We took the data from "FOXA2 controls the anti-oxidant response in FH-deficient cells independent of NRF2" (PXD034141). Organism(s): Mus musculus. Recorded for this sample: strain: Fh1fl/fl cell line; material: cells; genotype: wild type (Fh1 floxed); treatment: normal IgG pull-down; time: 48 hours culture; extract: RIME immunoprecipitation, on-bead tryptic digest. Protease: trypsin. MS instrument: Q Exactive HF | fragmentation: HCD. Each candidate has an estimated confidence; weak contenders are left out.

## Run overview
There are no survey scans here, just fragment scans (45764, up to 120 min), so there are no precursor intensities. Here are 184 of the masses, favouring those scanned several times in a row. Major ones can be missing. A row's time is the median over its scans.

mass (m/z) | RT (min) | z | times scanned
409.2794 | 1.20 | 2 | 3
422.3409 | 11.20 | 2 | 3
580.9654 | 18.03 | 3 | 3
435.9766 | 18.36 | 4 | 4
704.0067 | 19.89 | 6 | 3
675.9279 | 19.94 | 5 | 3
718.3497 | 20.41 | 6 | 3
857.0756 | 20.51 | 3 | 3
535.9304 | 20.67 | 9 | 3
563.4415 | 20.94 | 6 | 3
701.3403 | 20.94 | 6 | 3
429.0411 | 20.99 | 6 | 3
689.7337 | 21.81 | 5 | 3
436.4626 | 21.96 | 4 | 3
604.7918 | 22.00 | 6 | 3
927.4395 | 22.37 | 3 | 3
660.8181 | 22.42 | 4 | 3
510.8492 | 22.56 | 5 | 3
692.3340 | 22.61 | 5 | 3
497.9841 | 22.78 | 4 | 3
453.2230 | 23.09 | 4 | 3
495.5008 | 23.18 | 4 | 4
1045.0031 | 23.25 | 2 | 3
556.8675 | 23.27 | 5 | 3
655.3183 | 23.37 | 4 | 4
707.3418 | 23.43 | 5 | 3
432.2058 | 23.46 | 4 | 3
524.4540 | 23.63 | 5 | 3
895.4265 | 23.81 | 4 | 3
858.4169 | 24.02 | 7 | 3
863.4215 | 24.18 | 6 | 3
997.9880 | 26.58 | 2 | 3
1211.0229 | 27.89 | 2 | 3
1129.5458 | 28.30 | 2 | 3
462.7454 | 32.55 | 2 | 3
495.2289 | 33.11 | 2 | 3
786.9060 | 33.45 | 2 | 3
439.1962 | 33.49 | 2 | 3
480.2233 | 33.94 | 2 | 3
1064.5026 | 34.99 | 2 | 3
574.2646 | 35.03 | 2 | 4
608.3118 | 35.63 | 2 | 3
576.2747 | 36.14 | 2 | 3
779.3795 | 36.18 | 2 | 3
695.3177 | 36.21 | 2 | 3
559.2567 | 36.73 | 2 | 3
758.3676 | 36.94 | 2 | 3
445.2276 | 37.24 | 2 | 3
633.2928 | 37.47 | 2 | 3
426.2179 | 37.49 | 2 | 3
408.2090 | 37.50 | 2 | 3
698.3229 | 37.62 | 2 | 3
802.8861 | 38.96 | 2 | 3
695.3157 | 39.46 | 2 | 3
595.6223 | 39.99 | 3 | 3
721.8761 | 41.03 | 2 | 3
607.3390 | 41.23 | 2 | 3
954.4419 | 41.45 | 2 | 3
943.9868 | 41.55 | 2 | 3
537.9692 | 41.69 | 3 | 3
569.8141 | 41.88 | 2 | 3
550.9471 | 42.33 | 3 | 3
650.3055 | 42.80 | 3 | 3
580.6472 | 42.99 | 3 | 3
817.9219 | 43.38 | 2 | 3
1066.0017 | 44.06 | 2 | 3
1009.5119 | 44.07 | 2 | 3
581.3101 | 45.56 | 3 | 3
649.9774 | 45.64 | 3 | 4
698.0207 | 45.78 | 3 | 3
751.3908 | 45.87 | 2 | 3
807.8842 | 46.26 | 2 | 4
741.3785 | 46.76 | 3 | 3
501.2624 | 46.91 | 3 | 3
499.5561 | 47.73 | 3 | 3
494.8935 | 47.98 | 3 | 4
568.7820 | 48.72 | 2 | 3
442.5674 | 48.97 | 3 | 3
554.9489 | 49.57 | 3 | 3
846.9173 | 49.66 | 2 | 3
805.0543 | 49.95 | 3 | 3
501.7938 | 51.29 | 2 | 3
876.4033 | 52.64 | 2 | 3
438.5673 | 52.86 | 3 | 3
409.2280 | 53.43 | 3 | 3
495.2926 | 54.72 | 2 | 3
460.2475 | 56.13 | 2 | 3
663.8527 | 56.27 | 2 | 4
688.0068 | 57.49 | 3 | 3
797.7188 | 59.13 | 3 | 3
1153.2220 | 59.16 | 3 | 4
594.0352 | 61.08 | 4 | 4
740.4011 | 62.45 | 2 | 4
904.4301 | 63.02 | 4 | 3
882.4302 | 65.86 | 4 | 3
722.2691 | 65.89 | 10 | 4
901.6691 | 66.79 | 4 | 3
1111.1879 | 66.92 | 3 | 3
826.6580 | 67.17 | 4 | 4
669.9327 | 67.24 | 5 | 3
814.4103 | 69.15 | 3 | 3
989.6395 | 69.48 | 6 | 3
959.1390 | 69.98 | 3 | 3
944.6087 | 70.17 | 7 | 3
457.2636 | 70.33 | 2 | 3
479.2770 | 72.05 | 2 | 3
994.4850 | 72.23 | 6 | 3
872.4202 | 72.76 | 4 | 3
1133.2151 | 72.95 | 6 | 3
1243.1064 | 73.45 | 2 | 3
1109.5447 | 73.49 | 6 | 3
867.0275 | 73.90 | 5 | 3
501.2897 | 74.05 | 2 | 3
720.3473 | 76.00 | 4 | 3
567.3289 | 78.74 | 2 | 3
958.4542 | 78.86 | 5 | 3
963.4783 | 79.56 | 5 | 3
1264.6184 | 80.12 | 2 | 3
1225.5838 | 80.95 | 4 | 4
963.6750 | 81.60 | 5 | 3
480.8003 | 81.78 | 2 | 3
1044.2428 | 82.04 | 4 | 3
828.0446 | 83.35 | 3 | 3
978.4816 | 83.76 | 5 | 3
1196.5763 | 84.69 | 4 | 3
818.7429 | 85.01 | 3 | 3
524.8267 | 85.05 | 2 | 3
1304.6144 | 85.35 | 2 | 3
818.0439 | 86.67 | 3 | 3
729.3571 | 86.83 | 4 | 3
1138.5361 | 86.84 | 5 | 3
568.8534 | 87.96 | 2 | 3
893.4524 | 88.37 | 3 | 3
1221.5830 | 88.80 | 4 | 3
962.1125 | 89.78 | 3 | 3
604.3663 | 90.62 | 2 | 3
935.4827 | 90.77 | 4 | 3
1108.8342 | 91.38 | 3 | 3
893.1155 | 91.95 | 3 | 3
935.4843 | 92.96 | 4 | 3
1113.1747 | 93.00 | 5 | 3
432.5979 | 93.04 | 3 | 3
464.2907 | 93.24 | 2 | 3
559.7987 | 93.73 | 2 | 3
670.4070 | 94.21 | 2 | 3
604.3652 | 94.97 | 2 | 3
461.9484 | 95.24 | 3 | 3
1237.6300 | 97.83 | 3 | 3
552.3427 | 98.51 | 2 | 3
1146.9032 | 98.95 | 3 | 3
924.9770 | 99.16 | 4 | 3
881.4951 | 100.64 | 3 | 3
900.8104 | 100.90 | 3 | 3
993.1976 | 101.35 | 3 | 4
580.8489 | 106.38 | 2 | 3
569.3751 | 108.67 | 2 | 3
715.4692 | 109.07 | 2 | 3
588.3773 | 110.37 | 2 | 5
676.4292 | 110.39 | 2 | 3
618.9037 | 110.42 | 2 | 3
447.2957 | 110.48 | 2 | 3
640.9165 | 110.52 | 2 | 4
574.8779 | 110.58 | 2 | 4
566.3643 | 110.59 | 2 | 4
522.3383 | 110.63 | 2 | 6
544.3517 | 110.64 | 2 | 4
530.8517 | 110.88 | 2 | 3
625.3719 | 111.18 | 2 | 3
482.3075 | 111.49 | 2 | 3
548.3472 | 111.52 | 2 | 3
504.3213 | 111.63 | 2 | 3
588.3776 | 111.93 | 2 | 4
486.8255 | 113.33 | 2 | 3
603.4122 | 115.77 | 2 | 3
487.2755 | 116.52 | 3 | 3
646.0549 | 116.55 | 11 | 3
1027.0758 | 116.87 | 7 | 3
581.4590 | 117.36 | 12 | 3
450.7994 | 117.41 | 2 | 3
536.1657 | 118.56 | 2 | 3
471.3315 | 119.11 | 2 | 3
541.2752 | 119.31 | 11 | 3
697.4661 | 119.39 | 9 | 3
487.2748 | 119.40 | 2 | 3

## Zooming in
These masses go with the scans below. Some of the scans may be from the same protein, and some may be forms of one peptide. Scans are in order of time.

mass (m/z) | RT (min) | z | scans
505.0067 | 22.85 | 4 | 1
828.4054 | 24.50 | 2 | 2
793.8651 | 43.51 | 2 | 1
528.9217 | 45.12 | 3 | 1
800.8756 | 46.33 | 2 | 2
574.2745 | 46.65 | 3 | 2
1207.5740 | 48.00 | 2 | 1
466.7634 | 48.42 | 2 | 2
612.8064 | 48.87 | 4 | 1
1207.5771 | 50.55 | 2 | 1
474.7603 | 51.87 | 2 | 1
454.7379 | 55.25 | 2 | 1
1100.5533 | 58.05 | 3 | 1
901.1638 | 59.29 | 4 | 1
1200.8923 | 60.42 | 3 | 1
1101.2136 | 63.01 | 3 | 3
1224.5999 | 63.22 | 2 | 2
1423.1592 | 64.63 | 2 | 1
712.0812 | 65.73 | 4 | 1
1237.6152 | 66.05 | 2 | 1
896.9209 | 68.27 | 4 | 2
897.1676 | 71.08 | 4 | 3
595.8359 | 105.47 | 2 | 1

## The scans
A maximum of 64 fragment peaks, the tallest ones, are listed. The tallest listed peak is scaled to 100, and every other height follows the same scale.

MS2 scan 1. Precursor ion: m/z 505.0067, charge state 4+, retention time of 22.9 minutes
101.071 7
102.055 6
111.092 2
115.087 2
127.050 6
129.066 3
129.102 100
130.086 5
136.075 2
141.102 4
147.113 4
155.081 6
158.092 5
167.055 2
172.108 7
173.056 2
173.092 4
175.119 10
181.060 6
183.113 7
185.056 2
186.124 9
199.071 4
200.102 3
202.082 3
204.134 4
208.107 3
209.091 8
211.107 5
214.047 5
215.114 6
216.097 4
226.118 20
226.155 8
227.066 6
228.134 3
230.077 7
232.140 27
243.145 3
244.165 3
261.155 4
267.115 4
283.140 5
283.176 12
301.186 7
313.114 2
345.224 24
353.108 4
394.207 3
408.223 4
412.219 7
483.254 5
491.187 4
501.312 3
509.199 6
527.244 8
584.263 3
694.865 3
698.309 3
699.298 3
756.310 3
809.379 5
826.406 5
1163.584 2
Likeliest peptide: LNDSQAPKADAQQNKFNK - probable
Protein: Immunoglobulin G-binding protein A (spa, P38507, Staphylococcus aureus), a common contaminant
Peak identities: 129.102 y1-H2O | 101.071 imm Q | 211.107 b2-NH3 | 130.086 y1-NH3 | 147.113 y1 | 261.155 y2 | 408.223 y3 | 243.145 y2-H2O | 228.134 b2 | 694.865 y12++ | 1163.584 y10

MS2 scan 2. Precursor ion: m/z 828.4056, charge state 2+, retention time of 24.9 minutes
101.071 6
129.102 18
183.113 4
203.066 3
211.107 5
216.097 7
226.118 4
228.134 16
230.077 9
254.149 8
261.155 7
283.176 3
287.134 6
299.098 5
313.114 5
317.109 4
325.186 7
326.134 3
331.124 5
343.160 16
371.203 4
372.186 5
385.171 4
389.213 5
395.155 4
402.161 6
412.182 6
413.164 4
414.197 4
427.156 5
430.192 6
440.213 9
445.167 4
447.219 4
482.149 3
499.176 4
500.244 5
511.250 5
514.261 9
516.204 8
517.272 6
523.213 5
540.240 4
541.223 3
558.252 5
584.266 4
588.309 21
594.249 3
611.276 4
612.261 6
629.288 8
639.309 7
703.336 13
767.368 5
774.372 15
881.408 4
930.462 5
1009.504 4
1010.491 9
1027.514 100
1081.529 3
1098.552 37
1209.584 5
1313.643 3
Against scan 1, the neutral mass is about 361.20 Da lighter. Recurring here: that scan's b2 and y2. Shifted by that mass, divided by the ion's charge: that scan's y12++ to 514.261 (y9++ here).
Likeliest peptide: LNDSQAPK[Formyl]ADAQQNK - probable
Protein: Immunoglobulin G-binding protein A (spa, P38507, Staphylococcus aureus), a common contaminant
Peak identities: 1027.514 y9 | 1098.552 y10 | 588.309 y5 | 129.102 y1-H2O | 343.160 b3 | 228.134 b2 | 774.372 y7 | 703.336 y6 | 440.213 int PK[Formyl]AD | 1010.491 y9-NH3 | 514.261 y9++ | 230.077 int ND | 629.288 b6 | 254.149 int PK[Formyl] | 325.186 int APK[Formyl] | 639.309 int PK[Formyl]ADAQ | 216.097 int SQ | 261.155 y2 | 101.071 imm Q | 287.134 int SQA | 517.272 y4 | 402.161 int DSQA | 412.182 b4-H2O | 430.192 b4 | 612.261 b6-NH3 | 930.462 y8 | 372.186 y3-NH3 | 511.250 int PK[Formyl]ADA | 500.244 y4-NH3 | 313.114 int DSQ-H2O | 558.252 b5 | 389.213 y3 | 299.098 int NDS-H2O | 331.124 int DSQ | 211.107 b2-NH3 | 1209.584 y11-NH3 | 445.167 int NDSQ | 371.203 y3-H2O | 540.240 b5-H2O | 317.109 int NDS | 611.276 b6-H2O | 1009.504 y9-H2O | 414.197 int K[Formyl]ADA | 413.164 b4-NH3 | 1313.643 y12 | 326.134 b3-NH3 | 203.066 int DS | 541.223 b5-NH3 | 1081.529 y10-NH3

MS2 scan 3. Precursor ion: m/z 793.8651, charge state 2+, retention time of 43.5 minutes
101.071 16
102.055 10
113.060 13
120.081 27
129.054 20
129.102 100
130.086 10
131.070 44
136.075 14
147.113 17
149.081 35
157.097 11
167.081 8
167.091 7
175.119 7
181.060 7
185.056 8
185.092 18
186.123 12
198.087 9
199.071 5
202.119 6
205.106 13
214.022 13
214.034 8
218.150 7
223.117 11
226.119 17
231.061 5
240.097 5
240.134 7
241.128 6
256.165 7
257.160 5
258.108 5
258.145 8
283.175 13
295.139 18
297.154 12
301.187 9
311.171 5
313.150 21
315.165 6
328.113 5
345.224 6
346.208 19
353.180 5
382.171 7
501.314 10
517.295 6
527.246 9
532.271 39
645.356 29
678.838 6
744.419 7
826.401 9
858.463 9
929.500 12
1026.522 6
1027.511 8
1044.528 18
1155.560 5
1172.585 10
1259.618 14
Likeliest peptide: DDPSQS[Formyl]ANVLGEAQK - probable
Protein: Immunoglobulin G-binding protein A (spa, P38507, Staphylococcus aureus), a common contaminant
Peak identities: 129.102 y1-H2O | 532.271 y5 | 645.356 y6 | 313.150 int PSQ | 346.208 y3 | 1044.528 y10 | 295.139 int PSQ-H2O | 147.113 y1 | 101.071 imm Q | 1259.618 y12 | 929.500 y9 | 130.086 y1-NH3 | 1172.585 y11 | 102.055 imm E | 858.463 y8 | 258.145 y2-NH3 | 1027.511 y10-NH3 | 744.419 y7 | 1026.522 y10-H2O | 678.838 y13++ | 1155.560 y11-NH3 | 328.113 b3 | 258.108 int GEA | 231.061 b2 | 240.097 int GEA-H2O | 257.160 y2-H2O

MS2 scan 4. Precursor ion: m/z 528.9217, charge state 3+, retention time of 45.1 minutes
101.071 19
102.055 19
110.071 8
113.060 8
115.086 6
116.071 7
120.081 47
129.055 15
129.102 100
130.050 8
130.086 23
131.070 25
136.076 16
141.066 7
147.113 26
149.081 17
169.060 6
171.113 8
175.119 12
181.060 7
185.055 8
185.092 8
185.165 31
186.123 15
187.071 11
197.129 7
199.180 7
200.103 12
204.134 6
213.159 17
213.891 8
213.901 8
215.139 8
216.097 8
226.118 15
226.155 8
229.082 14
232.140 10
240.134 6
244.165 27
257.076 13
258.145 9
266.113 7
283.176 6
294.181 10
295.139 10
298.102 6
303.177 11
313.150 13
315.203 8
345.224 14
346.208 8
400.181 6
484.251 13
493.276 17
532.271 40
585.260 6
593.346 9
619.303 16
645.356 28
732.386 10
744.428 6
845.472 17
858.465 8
Relative to scan 3, the neutral mass is about 1.97 Da lighter. The peaks in common include scan 3's y1, y3, y5, y6, y7 and y8.
Likeliest peptide: [Delta:H(2)C(2)]-DDPSQSANVLGEAQK - probable
Protein: Immunoglobulin G-binding protein A (spa, P38507, Staphylococcus aureus), a common contaminant
Peak identities: 129.102 y1-H2O | 532.271 y5 | 645.356 y6 | 147.113 y1 | 130.086 y1-NH3 | 101.071 imm Q | 102.055 imm E | 229.082 a2 | 257.076 b2 | 258.145 y2-NH3 | 346.208 y3 | 858.465 y8 | 744.428 y7

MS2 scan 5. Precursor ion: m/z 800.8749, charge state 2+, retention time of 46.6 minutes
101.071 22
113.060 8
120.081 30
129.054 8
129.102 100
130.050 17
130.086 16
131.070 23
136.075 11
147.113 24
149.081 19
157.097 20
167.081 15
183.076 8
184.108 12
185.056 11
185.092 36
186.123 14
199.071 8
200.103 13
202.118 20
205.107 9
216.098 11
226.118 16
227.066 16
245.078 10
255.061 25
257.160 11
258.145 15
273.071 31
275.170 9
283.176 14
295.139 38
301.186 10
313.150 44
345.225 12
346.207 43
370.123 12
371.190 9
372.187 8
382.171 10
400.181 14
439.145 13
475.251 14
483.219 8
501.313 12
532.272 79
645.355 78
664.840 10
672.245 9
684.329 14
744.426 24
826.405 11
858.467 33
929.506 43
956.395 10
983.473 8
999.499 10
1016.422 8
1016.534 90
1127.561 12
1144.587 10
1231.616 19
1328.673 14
Against scan 3, the neutral mass is about 14.02 Da heavier. The peaks in common include that scan's y1, y3, y5, y6, y7, y8 and y9.
Likeliest peptide: [Acetyl]-DDPSQSANVLGEAQK - probable
Protein: Immunoglobulin G-binding protein A (spa, P38507, Staphylococcus aureus), a common contaminant
Peak identities: 129.102 y1-H2O | 1016.534 y10 | 532.272 y5 | 645.355 y6 | 313.150 int PSQ | 929.506 y9 | 346.207 y3 | 295.139 int PSQ-H2O | 185.092 int PS | 858.467 y8 | 273.071 b2 | 255.061 b2-H2O | 147.113 y1 | 744.426 y7 | 101.071 imm Q | 157.097 int PS-CO | 1231.616 y12 | 130.050 a1 | 130.086 y1-NH3 | 258.145 y2-NH3 | 167.081 int PS-H2O | 400.181 int PSQS | 475.251 y4 | 1328.673 y13 | 439.145 b4-H2O | 200.103 int AQ | 1127.561 y11-NH3 | 370.123 b3 | 216.098 int SQ | 257.160 y2-H2O | 956.395 b9 | 1144.587 y11 | 999.499 y10-NH3 | 664.840 y13++ | 245.078 a2 | 371.190 int LGEA | 275.170 y2 | 672.245 b6 | 372.187 int SANV

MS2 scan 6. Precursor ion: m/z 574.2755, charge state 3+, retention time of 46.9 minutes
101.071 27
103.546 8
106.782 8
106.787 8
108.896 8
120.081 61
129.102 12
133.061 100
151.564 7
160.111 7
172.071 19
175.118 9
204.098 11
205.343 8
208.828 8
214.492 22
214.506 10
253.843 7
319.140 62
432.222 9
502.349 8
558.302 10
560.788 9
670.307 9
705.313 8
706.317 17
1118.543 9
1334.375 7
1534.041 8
Likeliest peptide: NGFIQSLKDDPSQSAN - probable
Protein: Immunoglobulin G-binding protein A (spa, P38507, Staphylococcus aureus), a common contaminant
Peak identities: 133.061 y1 | 319.140 b3 | 120.081 imm F | 101.071 imm Q | 172.071 b2 | 204.098 y2 | 432.222 b4 | 1118.543 b10

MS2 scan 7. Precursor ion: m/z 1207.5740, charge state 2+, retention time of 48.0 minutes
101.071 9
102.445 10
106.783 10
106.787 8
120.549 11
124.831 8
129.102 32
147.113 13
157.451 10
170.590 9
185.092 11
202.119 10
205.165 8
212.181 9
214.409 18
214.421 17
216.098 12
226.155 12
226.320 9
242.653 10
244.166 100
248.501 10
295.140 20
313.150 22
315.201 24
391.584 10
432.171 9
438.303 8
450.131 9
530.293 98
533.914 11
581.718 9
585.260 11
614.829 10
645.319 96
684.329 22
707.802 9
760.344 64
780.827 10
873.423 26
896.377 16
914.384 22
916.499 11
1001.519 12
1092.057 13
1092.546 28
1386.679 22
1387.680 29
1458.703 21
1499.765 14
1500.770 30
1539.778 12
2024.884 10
Likeliest peptide: DDPSQSANVLGEAQKLN[Deamidated]DSQAPK isolated at M+1 - probable
Protein: Immunoglobulin G-binding protein A (spa, P38507, Staphylococcus aureus), a common contaminant
Peak identities: 244.166 y2 | 530.293 y5 | 645.319 y6 | 760.344 y7 | 129.102 y1-H2O | 1500.770 y14 isotope | 1387.680 y13 isotope | 873.423 y8 | 315.201 y3 | 313.150 int PSQ | 1386.679 y13 | 914.384 b9 | 295.140 int PSQ-H2O | 896.377 b9-H2O | 1499.765 y14 | 1092.057 y21++ | 147.113 y1 | 1001.519 y9 | 216.098 int SQ | 226.155 y2-H2O | 585.260 int PSQSAN | 185.092 int PS | 101.071 imm Q

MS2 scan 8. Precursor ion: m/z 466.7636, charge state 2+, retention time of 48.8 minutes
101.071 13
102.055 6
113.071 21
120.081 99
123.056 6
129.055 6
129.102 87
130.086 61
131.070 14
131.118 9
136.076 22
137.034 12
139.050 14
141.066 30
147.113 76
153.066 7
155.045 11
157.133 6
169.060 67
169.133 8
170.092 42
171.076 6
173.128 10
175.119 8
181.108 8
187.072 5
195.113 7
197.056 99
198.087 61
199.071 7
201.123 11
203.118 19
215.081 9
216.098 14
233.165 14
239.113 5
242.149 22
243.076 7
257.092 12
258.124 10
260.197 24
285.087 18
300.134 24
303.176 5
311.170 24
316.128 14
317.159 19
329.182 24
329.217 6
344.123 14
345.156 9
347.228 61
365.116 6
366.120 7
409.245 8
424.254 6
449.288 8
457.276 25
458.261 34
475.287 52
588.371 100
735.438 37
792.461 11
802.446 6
Likeliest peptide: [Delta:H(2)C(2)]-NGFIQSLK - probable
Protein: Immunoglobulin G-binding protein A (spa, P38507, Staphylococcus aureus), a common contaminant
Peak identities: 588.371 y5 | 120.081 imm F | 129.102 y1-H2O | 147.113 y1 | 130.086 y1-NH3 | 347.228 y3 | 198.087 b2 | 475.287 y4 | 170.092 a2 | 735.438 y6 | 458.261 y4-NH3 | 141.066 b1 | 457.276 y4-H2O | 260.197 y2 | 329.182 int IQS | 311.170 int IQS-H2O | 242.149 int IQ | 113.071 a1 | 317.159 a3 | 216.098 int QS | 101.071 imm Q | 792.461 y7 | 201.123 int SL | 173.128 int SL-CO | 345.156 b3 | 329.217 y3-H2O

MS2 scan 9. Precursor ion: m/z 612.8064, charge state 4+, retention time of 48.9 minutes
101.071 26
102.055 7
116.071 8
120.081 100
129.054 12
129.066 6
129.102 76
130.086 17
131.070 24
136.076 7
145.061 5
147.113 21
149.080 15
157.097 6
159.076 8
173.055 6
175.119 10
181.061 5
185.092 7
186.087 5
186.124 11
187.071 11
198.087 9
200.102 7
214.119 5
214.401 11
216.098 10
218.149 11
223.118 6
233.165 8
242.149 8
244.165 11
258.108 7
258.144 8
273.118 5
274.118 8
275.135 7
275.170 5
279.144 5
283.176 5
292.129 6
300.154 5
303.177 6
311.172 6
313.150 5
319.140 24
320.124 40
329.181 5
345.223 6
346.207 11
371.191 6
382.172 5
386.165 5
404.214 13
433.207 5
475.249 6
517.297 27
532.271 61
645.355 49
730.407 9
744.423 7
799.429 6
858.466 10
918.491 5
Likeliest peptide: N[Deamidated]GFIQSLKDDPSQSANVLGEAQK isolated at M+1 - probable
Protein: Immunoglobulin G-binding protein A (spa, P38507, Staphylococcus aureus), a common contaminant
Peak identities: 120.081 imm F | 129.102 y1-H2O | 532.271 y5 | 645.355 y6 | 320.124 b3 | 101.071 imm Q | 147.113 y1 | 130.086 y1-NH3 | 346.207 y3 | 187.071 int GE | 186.124 int NV-CO | 216.098 int QS | 858.466 y8 | 198.087 int QS-H2O | 242.149 int IQ | 159.076 int SA | 258.144 y2-NH3 | 258.108 int GEA | 185.092 int PS | 200.102 int AQ | 102.055 imm E | 744.423 y7 | 157.097 int PS-CO | 371.191 int LGEA | 292.129 a3 | 475.249 y4 | 173.055 b2 | 145.061 a2 | 386.165 int GEAQ | 329.181 y3-NH3 | 313.150 int PSQ | 275.170 y2 | 433.207 b4 | 273.118 int SAN | 186.087 int AN | 300.154 int LGE | 214.119 int NV

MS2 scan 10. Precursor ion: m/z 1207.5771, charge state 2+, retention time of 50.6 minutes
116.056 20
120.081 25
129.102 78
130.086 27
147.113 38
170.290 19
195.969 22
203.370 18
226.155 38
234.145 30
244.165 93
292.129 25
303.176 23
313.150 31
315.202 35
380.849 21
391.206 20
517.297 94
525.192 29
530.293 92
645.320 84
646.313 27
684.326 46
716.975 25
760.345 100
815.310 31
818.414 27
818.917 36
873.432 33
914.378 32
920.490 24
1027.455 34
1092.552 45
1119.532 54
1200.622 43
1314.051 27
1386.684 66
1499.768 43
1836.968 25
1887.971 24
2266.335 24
Likeliest peptide: DDPSQSANVLGEAQKLN[Deamidated]DSQAPK isolated at M+1 - probable
Protein: Immunoglobulin G-binding protein A (spa, P38507, Staphylococcus aureus), a common contaminant
Peak identities: 760.345 y7 | 244.165 y2 | 530.293 y5 | 645.320 y6 | 129.102 y1-H2O | 1386.684 y13 | 1200.622 y11 | 1499.768 y14 | 226.155 y2-H2O | 147.113 y1 | 315.202 y3 | 873.432 y8 | 914.378 b9 | 313.150 int PSQ | 815.310 b8 | 525.192 b5-H2O | 130.086 y1-NH3

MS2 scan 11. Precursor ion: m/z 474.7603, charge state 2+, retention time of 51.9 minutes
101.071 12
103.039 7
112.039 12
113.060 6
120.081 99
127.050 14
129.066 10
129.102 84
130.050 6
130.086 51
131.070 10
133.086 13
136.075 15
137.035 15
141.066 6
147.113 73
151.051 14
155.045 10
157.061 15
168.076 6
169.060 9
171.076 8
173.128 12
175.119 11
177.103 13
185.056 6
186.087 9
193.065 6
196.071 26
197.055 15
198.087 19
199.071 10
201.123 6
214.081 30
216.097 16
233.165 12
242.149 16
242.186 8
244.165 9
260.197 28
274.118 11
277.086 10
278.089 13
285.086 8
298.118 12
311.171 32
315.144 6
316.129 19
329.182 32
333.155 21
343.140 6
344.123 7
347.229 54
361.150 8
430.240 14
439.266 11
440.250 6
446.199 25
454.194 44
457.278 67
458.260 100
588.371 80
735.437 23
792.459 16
Against scan 8, this peptide measures about 15.99 Da heavier. The peaks in common include that scan's y1, y2, y3, y5, y6 and y7. Moved by the same mass: that scan's b1 to 157.061, b2 to 214.081, b3 to 361.150.
Likeliest peptide: [Acetyl]-NGFIQSLK - likely
Protein: Immunoglobulin G-binding protein A (spa, P38507, Staphylococcus aureus), a common contaminant, if the peptide is right
Peak identities: 458.260 y4-NH3 | 120.081 imm F | 129.102 y1-H2O | 588.371 y5 | 147.113 y1 | 457.278 y4-H2O | 347.229 y3 | 130.086 y1-NH3 | 311.171 int IQS-H2O | 329.182 int IQS | 214.081 b2 | 260.197 y2 | 196.071 b2-H2O | 735.437 y6 | 333.155 a3 | 198.087 int QS-H2O | 242.149 int IQ | 216.097 int QS | 792.459 y7 | 157.061 b1 | 197.055 b2-NH3 | 101.071 imm Q | 173.128 int SL-CO | 129.066 a1 | 186.087 a2 | 242.186 y2-H2O | 361.150 b3 | 344.123 b3-NH3 | 201.123 int SL | 343.140 b3-H2O

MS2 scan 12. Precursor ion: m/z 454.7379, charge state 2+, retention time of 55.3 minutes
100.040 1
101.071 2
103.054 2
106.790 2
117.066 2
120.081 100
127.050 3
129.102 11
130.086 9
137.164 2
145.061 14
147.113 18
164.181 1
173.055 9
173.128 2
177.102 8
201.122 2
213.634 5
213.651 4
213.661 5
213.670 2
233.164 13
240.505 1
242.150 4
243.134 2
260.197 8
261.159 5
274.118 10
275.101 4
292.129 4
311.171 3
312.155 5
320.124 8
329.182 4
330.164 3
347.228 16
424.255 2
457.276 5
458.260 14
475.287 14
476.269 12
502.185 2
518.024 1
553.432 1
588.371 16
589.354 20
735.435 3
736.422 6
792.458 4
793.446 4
Relative to scan 8, the neutral mass is about 24.05 Da lighter. Recurring here: scan 8's y1, y2 and y3.
Likeliest peptide: N[Deamidated]GFIQ[Deamidated]SLK - likely; alternatively N[Deamidated]GFIQSLK isolated at M+1 - unlikely
Protein: Immunoglobulin G-binding protein A (spa, P38507, Staphylococcus aureus), a common contaminant
Peak identities (first sequence): 120.081 imm F | 589.354 y5 | 147.113 y1 | 347.228 y3 | 458.260 y4-H2O | 145.061 a2 | 233.164 int FI-CO | 476.269 y4 | 129.102 y1-H2O | 173.055 b2 | 130.086 y1-NH3 | 320.124 b3 | 260.197 y2 | 736.422 y6 | 312.155 int IQ[Deamidated]S-H2O | 261.159 int FI | 793.446 y7 | 292.129 a3 | 330.164 int IQ[Deamidated]S | 243.134 int IQ[Deamidated] | 201.122 int SL | 173.128 int SL-CO

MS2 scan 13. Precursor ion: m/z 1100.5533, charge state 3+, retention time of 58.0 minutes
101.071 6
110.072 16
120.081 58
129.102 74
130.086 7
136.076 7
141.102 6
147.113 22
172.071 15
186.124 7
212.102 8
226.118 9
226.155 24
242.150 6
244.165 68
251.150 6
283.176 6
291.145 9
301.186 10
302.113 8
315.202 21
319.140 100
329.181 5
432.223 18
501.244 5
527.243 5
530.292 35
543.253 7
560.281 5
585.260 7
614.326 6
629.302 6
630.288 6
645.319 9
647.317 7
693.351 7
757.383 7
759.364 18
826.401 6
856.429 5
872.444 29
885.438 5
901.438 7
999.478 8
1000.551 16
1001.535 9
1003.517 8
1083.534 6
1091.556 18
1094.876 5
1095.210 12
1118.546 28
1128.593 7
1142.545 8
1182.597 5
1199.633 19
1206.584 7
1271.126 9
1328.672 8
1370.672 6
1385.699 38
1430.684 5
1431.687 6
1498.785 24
Compared with scan 6, this peptide measures about 1578.83 Da heavier. The peaks in common include that scan's b2, b3, b4 and b10.
Likeliest peptide: NGFIQSLKDDPSQSANVLGEAQKLNDSQAPK - confident
Protein: Immunoglobulin G-binding protein A (spa, P38507, Staphylococcus aureus), a common contaminant
Peak identities: 319.140 b3 | 129.102 y1-H2O | 244.165 y2 | 120.081 imm F | 1385.699 y13 | 530.292 y5 | 872.444 y8 | 1118.546 b10 | 1498.785 y14 | 226.155 y2-H2O | 147.113 y1 | 315.202 y3 | 1199.633 y11 | 759.364 y7 | 432.223 b4 | 1091.556 y21++ | 172.071 b2 | 1095.210 parent-NH3+++ isotope | 645.319 y6 | 291.145 a3 | 1328.672 y12 | 1003.517 b9 | 302.113 b3-NH3 | 1128.593 y10 | 647.317 b6 | 585.260 int PSQSAN | 693.351 y13++ | 1206.584 y23++ | 130.086 y1-NH3 | 543.253 b5-NH3 | 901.438 b17++ | 242.150 int IQ | 101.071 imm Q | 629.302 b6-H2O | 1431.687 b13 isotope | 630.288 b6-NH3 | 329.181 int IQS | 560.281 b5 | 1094.876 parent-NH3+++ | 1430.684 b13

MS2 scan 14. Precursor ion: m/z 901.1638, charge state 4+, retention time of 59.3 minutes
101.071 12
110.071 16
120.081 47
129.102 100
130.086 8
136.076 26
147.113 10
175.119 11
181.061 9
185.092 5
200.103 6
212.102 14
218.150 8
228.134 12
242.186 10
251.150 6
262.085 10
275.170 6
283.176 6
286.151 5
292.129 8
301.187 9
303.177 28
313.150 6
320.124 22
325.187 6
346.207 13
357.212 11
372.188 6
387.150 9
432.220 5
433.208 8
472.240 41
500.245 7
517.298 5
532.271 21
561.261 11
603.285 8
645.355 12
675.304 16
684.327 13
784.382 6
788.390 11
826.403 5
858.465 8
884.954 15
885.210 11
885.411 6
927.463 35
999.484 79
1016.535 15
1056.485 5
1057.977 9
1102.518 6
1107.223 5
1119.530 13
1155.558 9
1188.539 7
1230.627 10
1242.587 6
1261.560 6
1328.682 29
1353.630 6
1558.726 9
Likeliest peptide: ADAQ[Deamidated]QNKFNKDQQSAFYEILN[Deamidated]M[Oxidation]PNLNEEQR - unlikely; alternatively ADAQ[Deamidated]QNKFNKDQQSAFYEILNM[Oxidation]PNLNEEQR isolated at M+1 - unlikely; alternatively ADAQQNKFNKDQQ[Deamidated]SAFYEILN[Deamidated]M[Oxidation]PNLNEEQR - unlikely; alternatively ADAQQN[Deamidated]KFNKDQQSAFYEILN[Deamidated]M[Oxidation]PNLNEEQR - unlikely
Protein: Immunoglobulin G-binding protein A (spa, P38507, Staphylococcus aureus), a common contaminant, if the peptide is right
Peak identities (first sequence): 999.484 y8 | 120.081 imm F | 303.177 y2 | 136.076 imm Y | 675.304 y5 | 101.071 imm Q | 175.119 y1 | 788.390 y6 | 561.261 y4 | 1057.977 b18++ | 387.150 b4 | 500.245 y8++ | 325.187 int PNL | 885.411 y7-NH3 | 372.188 int KDQ | 286.151 y2-NH3 | 432.220 y3

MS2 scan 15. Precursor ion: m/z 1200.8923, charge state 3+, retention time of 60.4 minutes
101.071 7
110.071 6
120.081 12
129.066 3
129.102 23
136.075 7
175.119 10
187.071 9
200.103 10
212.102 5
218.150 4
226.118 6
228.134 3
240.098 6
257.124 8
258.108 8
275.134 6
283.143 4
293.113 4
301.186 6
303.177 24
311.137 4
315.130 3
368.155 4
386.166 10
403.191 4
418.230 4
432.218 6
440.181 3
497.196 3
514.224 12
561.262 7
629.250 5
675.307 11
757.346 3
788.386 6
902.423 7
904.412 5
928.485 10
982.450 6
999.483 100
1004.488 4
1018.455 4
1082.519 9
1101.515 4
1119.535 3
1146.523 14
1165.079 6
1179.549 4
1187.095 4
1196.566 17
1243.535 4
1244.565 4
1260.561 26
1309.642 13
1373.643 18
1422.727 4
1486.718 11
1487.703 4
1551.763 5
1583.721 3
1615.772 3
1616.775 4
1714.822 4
Likeliest peptide: ADAQQN[Deamidated]KFNKDQQSAFYEILNM[Oxidation]PNLNEEQR - probable
Protein: Immunoglobulin G-binding protein A (spa, P38507, Staphylococcus aureus), a common contaminant
Peak identities: 999.483 y8 | 1260.561 y10 | 303.177 y2 | 1373.643 y11 | 1196.566 y10-CH4SO | 1146.523 y9 | 1309.642 y11-CH4SO | 120.081 imm F | 514.224 b5 | 1486.718 y12 | 675.307 y5 | 200.103 int AQ | 386.166 b4 | 175.119 y1 | 1082.519 y9-CH4SO | 187.071 b2 | 257.124 int QQ | 258.108 b3 | 136.075 imm Y | 561.262 y4 | 101.071 imm Q | 902.423 y7 | 432.218 y3 | 788.386 y6 | 240.098 b3-H2O | 982.450 y8-NH3 | 904.412 b8 | 629.250 b6 | 212.102 int PN | 1551.763 y13-CH4SO | 1422.727 y12-CH4SO | 311.137 int FY | 1243.535 y10-NH3 | 1018.455 b9 | 368.155 b4-H2O | 283.143 int FY-CO | 1616.775 y13 isotope | 293.113 int YE | 315.130 int DAQ | 757.346 b7 | 1615.772 y13 | 440.181 int FYE | 497.196 b5-NH3 | 228.134 int LN

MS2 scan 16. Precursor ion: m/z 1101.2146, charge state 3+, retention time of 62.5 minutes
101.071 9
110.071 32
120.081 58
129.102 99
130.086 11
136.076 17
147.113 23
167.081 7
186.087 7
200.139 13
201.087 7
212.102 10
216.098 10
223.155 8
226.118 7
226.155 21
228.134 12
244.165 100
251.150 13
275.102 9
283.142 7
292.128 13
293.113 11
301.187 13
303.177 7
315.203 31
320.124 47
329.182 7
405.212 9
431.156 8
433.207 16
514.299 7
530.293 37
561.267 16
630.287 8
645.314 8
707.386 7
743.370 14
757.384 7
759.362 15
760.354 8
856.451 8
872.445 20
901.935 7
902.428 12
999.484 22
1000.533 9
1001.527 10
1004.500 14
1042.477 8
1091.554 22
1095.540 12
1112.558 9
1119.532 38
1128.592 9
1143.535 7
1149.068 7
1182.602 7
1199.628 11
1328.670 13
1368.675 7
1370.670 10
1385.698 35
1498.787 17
Likeliest peptide: N[Deamidated]GFIQSLKDDPSQSANVLGEAQKLNDSQAPK isolated at M+1 - probable
Protein: Immunoglobulin G-binding protein A (spa, P38507, Staphylococcus aureus), a common contaminant
Peak identities: 244.165 y2 | 129.102 y1-H2O | 120.081 imm F | 320.124 b3 | 1119.532 b10 | 530.293 y5 | 1385.698 y13 | 315.203 y3 | 147.113 y1 | 1091.554 y21++ | 226.155 y2-H2O | 872.445 y8 | 1498.787 y14 | 433.207 b4 | 561.267 b5 | 759.362 y7 | 743.370 b7-H2O | 1004.500 b9 | 200.139 int LN-CO | 1328.670 y12 | 292.128 a3 | 228.134 int LN | 130.086 y1-NH3 | 1199.628 y11 | 216.098 int QS | 1370.670 y26++ | 1128.592 y10 | 405.212 a4 | 1000.533 y9 | 101.071 imm Q | 856.451 y16++ | 630.287 b6-H2O | 645.314 y6 | 901.935 b17++ | 1182.602 y11-NH3 | 201.087 int EA | 1149.068 y22++ | 329.182 int IQS | 186.087 int AN | 1368.675 y13-NH3

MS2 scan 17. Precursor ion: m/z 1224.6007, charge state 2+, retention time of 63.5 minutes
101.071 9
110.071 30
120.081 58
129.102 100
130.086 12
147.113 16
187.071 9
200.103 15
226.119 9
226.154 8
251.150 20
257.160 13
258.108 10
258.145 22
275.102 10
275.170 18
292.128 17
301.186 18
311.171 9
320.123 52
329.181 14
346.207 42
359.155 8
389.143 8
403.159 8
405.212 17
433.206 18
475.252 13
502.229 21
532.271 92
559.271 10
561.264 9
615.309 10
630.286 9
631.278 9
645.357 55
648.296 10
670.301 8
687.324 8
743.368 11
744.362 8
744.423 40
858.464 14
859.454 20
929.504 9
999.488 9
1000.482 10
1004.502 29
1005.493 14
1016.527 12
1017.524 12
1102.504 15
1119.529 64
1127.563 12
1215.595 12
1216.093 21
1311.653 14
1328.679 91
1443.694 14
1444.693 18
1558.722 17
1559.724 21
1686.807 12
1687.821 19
Likeliest peptide: N[Deamidated]GFIQSLKDDPSQSANVLGEAQK isolated at M+1 - probable
Protein: Immunoglobulin G-binding protein A (spa, P38507, Staphylococcus aureus), a common contaminant
Peak identities: 129.102 y1-H2O | 532.271 y5 | 1328.679 y13 | 1119.529 b10 | 120.081 imm F | 645.357 y6 | 320.123 b3 | 346.207 y3 | 744.423 y7 | 1004.502 b9 | 258.145 y2-NH3 | 1216.093 parent-NH3++ isotope | 1559.724 y15 isotope | 433.206 b4 | 275.170 y2 | 1444.693 y14 isotope | 405.212 a4 | 292.128 a3 | 1558.722 y15 | 147.113 y1 | 200.103 int AQ | 1102.504 b10-NH3 | 1311.653 y13-NH3 | 858.464 y8 | 329.181 y3-NH3 | 1443.694 y14 | 475.252 y4 | 257.160 y2-H2O | 1215.595 parent-NH3++ | 1017.524 y10 isotope | 130.086 y1-NH3 | 1016.527 y10 | 1127.563 y11-NH3 | 743.368 b7-H2O | 258.108 int GEA | 648.296 b6 | 929.504 y9 | 999.488 y19-NH3++ | 630.286 b6-H2O | 187.071 int GE | 561.264 b5 | 101.071 imm Q | 359.155 int KDD

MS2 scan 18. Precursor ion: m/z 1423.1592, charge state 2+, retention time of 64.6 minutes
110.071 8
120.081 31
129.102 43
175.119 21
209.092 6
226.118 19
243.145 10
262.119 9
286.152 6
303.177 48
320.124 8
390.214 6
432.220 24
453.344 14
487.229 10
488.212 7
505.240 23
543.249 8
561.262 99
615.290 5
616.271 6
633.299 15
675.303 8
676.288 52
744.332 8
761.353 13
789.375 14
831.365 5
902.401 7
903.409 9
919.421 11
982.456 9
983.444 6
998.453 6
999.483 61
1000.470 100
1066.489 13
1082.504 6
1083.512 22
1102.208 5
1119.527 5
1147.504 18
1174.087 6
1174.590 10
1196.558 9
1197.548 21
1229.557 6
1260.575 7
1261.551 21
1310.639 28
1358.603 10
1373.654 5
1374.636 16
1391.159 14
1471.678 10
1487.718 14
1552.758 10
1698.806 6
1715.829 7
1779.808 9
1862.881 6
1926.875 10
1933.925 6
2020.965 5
Against scan 15, this peptide measures about 755.35 Da lighter. Recurring here: that scan's y1, y2, y3 and y4.
Likeliest peptide: FNKDQQSAFYEILNM[Oxidation]PNLN[Deamidated]EEQR - confident
Protein: Immunoglobulin G-binding protein A (spa, P38507, Staphylococcus aureus), a common contaminant
Peak identities: 1000.470 y8 | 561.262 y4 | 676.288 y5 | 303.177 y2 | 120.081 imm F | 1310.639 y11-CH4SO | 432.220 y3 | 505.240 b4 | 1083.512 y9-CH4SO | 1197.548 y10-CH4SO | 175.119 y1 | 1261.551 y10 | 1147.504 y9 | 1374.636 y11 | 633.299 b5 | 789.375 y6 | 1487.718 y12 | 1391.159 parent-CH4SO++ | 761.353 b6 | 1066.489 b9 | 919.421 b8 | 1552.758 y13-CH4SO | 1358.603 b11 | 1471.678 b12 | 487.229 b4-H2O | 243.145 int NK | 1926.875 y15 | 262.119 b2 | 982.456 y8-H2O | 903.409 y7 | 1779.808 y14 | 744.332 b6-NH3 | 543.249 y4-H2O | 1715.829 y14-CH4SO | 488.212 b4-NH3 | 902.401 b8-NH3 | 983.444 y8-NH3 | 1229.557 b10 | 1698.806 b14 | 390.214 b3 | 286.152 y2-NH3 | 1862.881 y15-CH4SO | 1933.925 y16-CH4SO | 616.271 b5-NH3 | 2020.965 y17-CH4SO | 615.290 b5-H2O | 831.365 b7-NH3

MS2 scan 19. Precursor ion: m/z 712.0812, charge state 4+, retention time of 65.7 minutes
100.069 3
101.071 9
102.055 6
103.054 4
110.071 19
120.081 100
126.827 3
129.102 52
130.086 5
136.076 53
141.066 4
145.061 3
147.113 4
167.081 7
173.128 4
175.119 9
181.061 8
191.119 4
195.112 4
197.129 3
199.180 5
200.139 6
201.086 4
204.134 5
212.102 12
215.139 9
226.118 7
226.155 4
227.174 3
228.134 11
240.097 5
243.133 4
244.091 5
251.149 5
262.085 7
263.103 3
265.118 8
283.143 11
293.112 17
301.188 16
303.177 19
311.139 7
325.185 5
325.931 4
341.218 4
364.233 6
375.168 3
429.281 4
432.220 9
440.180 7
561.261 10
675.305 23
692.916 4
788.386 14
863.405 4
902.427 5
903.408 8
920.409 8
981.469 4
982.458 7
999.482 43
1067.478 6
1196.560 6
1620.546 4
Same neutral mass as scan 18, in a different charge state. A modification may sit on another residue here, which would move the fragments between the two sites. Recurring here: scan 18's y1, y2, y3 and y4.
Likeliest peptide: FN[Deamidated]KDQQSAFYEILNM[Oxidation]PNLNEEQR - probable
Protein: Immunoglobulin G-binding protein A (spa, P38507, Staphylococcus aureus), a common contaminant
Peak identities: 120.081 imm F | 136.076 imm Y | 999.482 y8 | 675.305 y5 | 303.177 y2 | 293.112 int YE | 788.386 y6 | 212.102 int PN | 228.134 int LN | 283.143 int FY-CO | 561.261 y4 | 215.139 int EI-CO | 101.071 imm Q | 432.220 y3 | 175.119 y1 | 265.118 int YE-CO | 920.409 b8 | 982.458 y8-NH3 | 440.180 int FYE | 262.085 int NM[Oxidation] | 311.139 int FY | 102.055 imm E | 1067.478 b9 | 1196.560 y10-CH4SO | 200.139 int LN-CO | 902.427 y7 | 244.091 int DQ | 325.185 int PNL | 199.180 int IL-CO | 243.133 int EI | 341.218 int ILN | 981.469 y8-H2O | 227.174 int IL | 375.168 int LNM[Oxidation] | 263.103 b2

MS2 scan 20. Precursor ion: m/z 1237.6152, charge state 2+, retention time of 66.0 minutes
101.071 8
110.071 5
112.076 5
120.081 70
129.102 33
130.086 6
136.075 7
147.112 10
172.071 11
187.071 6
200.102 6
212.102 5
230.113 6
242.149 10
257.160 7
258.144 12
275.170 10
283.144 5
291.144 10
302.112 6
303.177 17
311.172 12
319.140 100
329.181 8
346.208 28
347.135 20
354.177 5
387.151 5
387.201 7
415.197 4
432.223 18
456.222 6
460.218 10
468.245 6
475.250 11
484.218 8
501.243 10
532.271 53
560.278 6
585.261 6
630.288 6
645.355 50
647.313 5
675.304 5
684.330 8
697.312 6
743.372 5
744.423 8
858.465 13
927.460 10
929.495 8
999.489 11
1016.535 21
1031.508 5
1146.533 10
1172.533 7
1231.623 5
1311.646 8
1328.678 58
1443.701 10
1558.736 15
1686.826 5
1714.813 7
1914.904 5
Compared with scan 3, the neutral mass is about 887.50 Da heavier. The peaks in common include that scan's y1, y3, y5, y6, y7, y8 and y9.
Likeliest peptide: NGFIQSLK[Formyl]DDPSQSANVLGEAQK - probable
Protein: Immunoglobulin G-binding protein A (spa, P38507, Staphylococcus aureus), a common contaminant
Peak identities: 319.140 b3 | 120.081 imm F | 1328.678 y13 | 532.271 y5 | 645.355 y6 | 129.102 y1-H2O | 346.208 y3 | 1016.535 y10 | 432.223 b4 | 1558.736 y15 | 858.465 y8 | 258.144 y2-NH3 | 475.250 y4 | 172.071 b2 | 147.112 y1 | 275.170 y2 | 242.149 int IQ | 1443.701 y14 | 291.144 a3 | 1146.533 b10 | 744.423 y7 | 329.181 y3-NH3 | 101.071 imm Q | 929.495 y9 | 1311.646 y13-NH3 | 257.160 y2-H2O | 1714.813 y16 | 302.112 b3-NH3 | 200.102 int AQ | 585.261 int PSQSAN | 187.071 int GE | 560.278 b5 | 130.086 y1-NH3 | 630.288 b6-NH3 | 647.313 b6 | 1231.623 y12 | 1031.508 b9 | 387.151 int K[Formyl]DD | 743.372 b7-NH3 | 415.197 b4-NH3

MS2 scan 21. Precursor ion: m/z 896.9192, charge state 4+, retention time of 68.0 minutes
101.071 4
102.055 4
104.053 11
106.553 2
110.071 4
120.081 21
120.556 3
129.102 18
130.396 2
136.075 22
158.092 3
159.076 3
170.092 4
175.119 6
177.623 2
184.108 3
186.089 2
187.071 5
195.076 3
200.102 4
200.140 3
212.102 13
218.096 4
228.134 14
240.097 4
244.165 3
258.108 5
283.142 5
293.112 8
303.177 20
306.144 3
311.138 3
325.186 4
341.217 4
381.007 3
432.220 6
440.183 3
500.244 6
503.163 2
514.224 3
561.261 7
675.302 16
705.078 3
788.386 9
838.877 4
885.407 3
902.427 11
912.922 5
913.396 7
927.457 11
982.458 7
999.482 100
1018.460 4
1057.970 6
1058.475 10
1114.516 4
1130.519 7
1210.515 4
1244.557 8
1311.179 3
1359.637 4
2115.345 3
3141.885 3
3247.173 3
Compared with scan 15, the neutral mass is about 16.01 Da lighter. The peaks in common include that scan's y1, y2, y3, y4, y5, y6, y7 and y8. Shifted by that mass: scan 15's y9 to 1130.519, y10 to 1244.557.
Likeliest peptide: ADAQQN[Deamidated]KFNKDQQSAFYEILNMPNLNEEQR - possible; alternatively ADAQQNKFN[Deamidated]KDQQSAFYEILNMPNLNEEQR - unlikely
Protein: Immunoglobulin G-binding protein A (spa, P38507, Staphylococcus aureus), a common contaminant
Peak identities (first sequence): 999.482 y8 | 136.075 imm Y | 120.081 imm F | 303.177 y2 | 675.302 y5 | 228.134 int LN | 212.102 int PN | 104.053 imm M | 902.427 y7 | 1058.475 b18++ isotope | 788.386 y6 | 1244.557 y10 | 293.112 int YE | 561.261 y4 | 982.458 y8-NH3 | 1130.519 y9 | 500.244 y8++ | 175.119 y1 | 432.220 y3 | 1057.970 b18++ | 187.071 b2 | 283.142 int FY-CO | 258.108 b3 | 1114.516 b19++ | 1018.460 b9 | 341.217 int ILN | 240.097 b3-H2O | 325.186 int PNL | 102.055 imm E | 200.102 int AQ | 101.071 imm Q | 159.076 a2 | 200.140 int LN-CO | 440.183 int FYE | 885.407 y7-NH3 | 514.224 b5 | 184.108 int PN-CO | 306.144 int SAF | 158.092 y1-NH3 | 311.138 int FY

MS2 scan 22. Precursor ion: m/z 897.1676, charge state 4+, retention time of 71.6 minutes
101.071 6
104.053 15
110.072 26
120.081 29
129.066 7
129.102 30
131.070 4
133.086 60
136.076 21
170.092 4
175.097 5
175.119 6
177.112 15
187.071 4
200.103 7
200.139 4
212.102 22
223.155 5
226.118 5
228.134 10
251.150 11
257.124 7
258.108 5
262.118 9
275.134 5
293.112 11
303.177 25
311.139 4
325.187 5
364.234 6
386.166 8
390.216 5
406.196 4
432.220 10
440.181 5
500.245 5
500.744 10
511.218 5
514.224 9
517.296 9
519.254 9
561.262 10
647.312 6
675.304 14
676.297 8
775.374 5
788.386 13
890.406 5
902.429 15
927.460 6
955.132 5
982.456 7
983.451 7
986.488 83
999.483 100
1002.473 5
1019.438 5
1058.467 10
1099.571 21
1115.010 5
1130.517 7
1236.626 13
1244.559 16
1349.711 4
Against scan 15, this peptide measures about 15.01 Da lighter. The peaks in common include scan 15's y1, y2, y3, y4, y5, y6, y7 and y8.
Likeliest peptide: ADAQQN[Deamidated]KFN[Deamidated]KDQQSAFYEILNMPNLNEEQR - likely
Protein: Immunoglobulin G-binding protein A (spa, P38507, Staphylococcus aureus), a common contaminant, if the peptide is right
Peak identities: 999.483 y8 | 120.081 imm F | 303.177 y2 | 212.102 int PN | 136.076 imm Y | 1244.559 y10 | 104.053 imm M | 902.429 y7 | 675.304 y5 | 788.386 y6 | 293.112 int YE | 228.134 int LN | 432.220 y3 | 1058.467 b18++ | 561.262 y4 | 514.224 b5 | 519.254 int QN[Deamidated]KF | 386.166 b4 | 200.103 int AQ | 983.451 y8-NH3 isotope | 1130.517 y9 | 257.124 int QQ | 982.456 y8-NH3 | 101.071 imm Q | 175.119 y1 | 511.218 int AFYE | 258.108 b3 | 500.245 y8++ | 440.181 int FYE | 1019.438 b9 | 325.187 int PNL | 1115.010 b19++ | 187.071 b2 | 311.139 int FY | 200.139 int LN-CO | 406.196 int YEI

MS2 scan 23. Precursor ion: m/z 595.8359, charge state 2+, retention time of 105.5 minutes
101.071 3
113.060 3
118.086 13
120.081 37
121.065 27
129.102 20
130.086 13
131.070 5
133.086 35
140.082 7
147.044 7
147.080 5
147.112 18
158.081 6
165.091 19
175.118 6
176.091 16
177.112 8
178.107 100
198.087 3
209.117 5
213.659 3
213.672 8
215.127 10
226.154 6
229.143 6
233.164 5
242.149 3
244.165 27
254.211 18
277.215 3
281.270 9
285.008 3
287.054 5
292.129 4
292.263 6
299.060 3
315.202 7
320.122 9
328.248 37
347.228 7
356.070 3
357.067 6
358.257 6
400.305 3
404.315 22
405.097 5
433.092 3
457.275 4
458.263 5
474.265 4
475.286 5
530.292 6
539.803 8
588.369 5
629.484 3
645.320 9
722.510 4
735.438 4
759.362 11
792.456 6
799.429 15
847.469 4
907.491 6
Relative to scan 8, the neutral mass is about 258.14 Da heavier. The peaks in common include scan 8's y1, y3, y4, y5, y6 and y7.
Likeliest peptide: QRNGFIQSLK - probable
Protein: Immunoglobulin G-binding protein A (spa, P38507, Staphylococcus aureus), a common contaminant
Peak identities: 120.081 imm F | 129.102 y1-H2O | 147.112 y1 | 130.086 y1-NH3 | 347.228 y3 | 792.456 y7 | 475.286 y4 | 458.263 y4-NH3 | 588.369 y5 | 735.438 y6 | 457.275 y4-H2O | 101.071 a1

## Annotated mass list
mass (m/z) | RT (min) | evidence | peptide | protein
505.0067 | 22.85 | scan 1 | LNDSQAPKADAQQNKFNK | spa of Staphylococcus aureus, a contaminant
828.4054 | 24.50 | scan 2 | LNDSQAPK[Formyl]ADAQQNK | spa of Staphylococcus aureus, a contaminant
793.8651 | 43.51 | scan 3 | DDPSQS[Formyl]ANVLGEAQK | spa of Staphylococcus aureus, a contaminant
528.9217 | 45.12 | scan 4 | [Delta:H(2)C(2)]-DDPSQSANVLGEAQK | spa of Staphylococcus aureus, a contaminant
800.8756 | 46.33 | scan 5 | [Acetyl]-DDPSQSANVLGEAQK | spa of Staphylococcus aureus, a contaminant
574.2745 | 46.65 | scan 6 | NGFIQSLKDDPSQSAN | spa of Staphylococcus aureus, a contaminant
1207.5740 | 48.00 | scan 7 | DDPSQSANVLGEAQKLN[Deamidated]DSQAPK isolated at M+1 | spa of Staphylococcus aureus, a contaminant
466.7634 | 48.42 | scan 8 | [Delta:H(2)C(2)]-NGFIQSLK | spa of Staphylococcus aureus, a contaminant
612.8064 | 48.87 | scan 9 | N[Deamidated]GFIQSLKDDPSQSANVLGEAQK isolated at M+1 | spa of Staphylococcus aureus, a contaminant
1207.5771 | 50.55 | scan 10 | DDPSQSANVLGEAQKLN[Deamidated]DSQAPK isolated at M+1 | spa of Staphylococcus aureus, a contaminant
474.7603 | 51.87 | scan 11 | [Acetyl]-NGFIQSLK (uncertain) | spa of Staphylococcus aureus, a contaminant, if the peptide is right
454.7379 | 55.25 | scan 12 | N[Deamidated]GFIQ[Deamidated]SLK (uncertain) | spa of Staphylococcus aureus, a contaminant
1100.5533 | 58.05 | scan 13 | NGFIQSLKDDPSQSANVLGEAQKLNDSQAPK | spa of Staphylococcus aureus, a contaminant
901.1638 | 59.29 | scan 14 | ADAQ[Deamidated]QNKFNKDQQSAFYEILN[Deamidated]M[Oxidation]PNLNEEQR (only a guess) | spa of Staphylococcus aureus, a contaminant, if the peptide is right
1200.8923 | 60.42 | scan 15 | ADAQQN[Deamidated]KFNKDQQSAFYEILNM[Oxidation]PNLNEEQR | spa of Staphylococcus aureus, a contaminant
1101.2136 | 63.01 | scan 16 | N[Deamidated]GFIQSLKDDPSQSANVLGEAQKLNDSQAPK isolated at M+1 | spa of Staphylococcus aureus, a contaminant
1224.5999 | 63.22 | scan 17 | N[Deamidated]GFIQSLKDDPSQSANVLGEAQK isolated at M+1 | spa of Staphylococcus aureus, a contaminant
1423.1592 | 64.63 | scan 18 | FNKDQQSAFYEILNM[Oxidation]PNLN[Deamidated]EEQR | spa of Staphylococcus aureus, a contaminant
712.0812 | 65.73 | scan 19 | FN[Deamidated]KDQQSAFYEILNM[Oxidation]PNLNEEQR | spa of Staphylococcus aureus, a contaminant
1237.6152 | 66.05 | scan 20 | NGFIQSLK[Formyl]DDPSQSANVLGEAQK | spa of Staphylococcus aureus, a contaminant
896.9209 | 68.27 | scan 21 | ADAQQN[Deamidated]KFNKDQQSAFYEILNMPNLNEEQR (site uncertain) | spa of Staphylococcus aureus, a contaminant
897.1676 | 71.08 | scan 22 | ADAQQN[Deamidated]KFN[Deamidated]KDQQSAFYEILNMPNLNEEQR (uncertain) | spa of Staphylococcus aureus, a contaminant, if the peptide is right
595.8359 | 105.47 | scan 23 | QRNGFIQSLK | spa of Staphylococcus aureus, a contaminant

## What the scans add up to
- Scans 1, 2, 3, 4, 5, 6, 7, 8, 9, 10, 12, 13, 15, 16, 17, 18, 19, 20, 21 and 23: 11 peptides of Immunoglobulin G-binding protein A (spa, P38507, Staphylococcus aureus), a common contaminant. These scans cover residues 60-122 of its 508 residues. Scans 11, 14 and 22 may belong here too.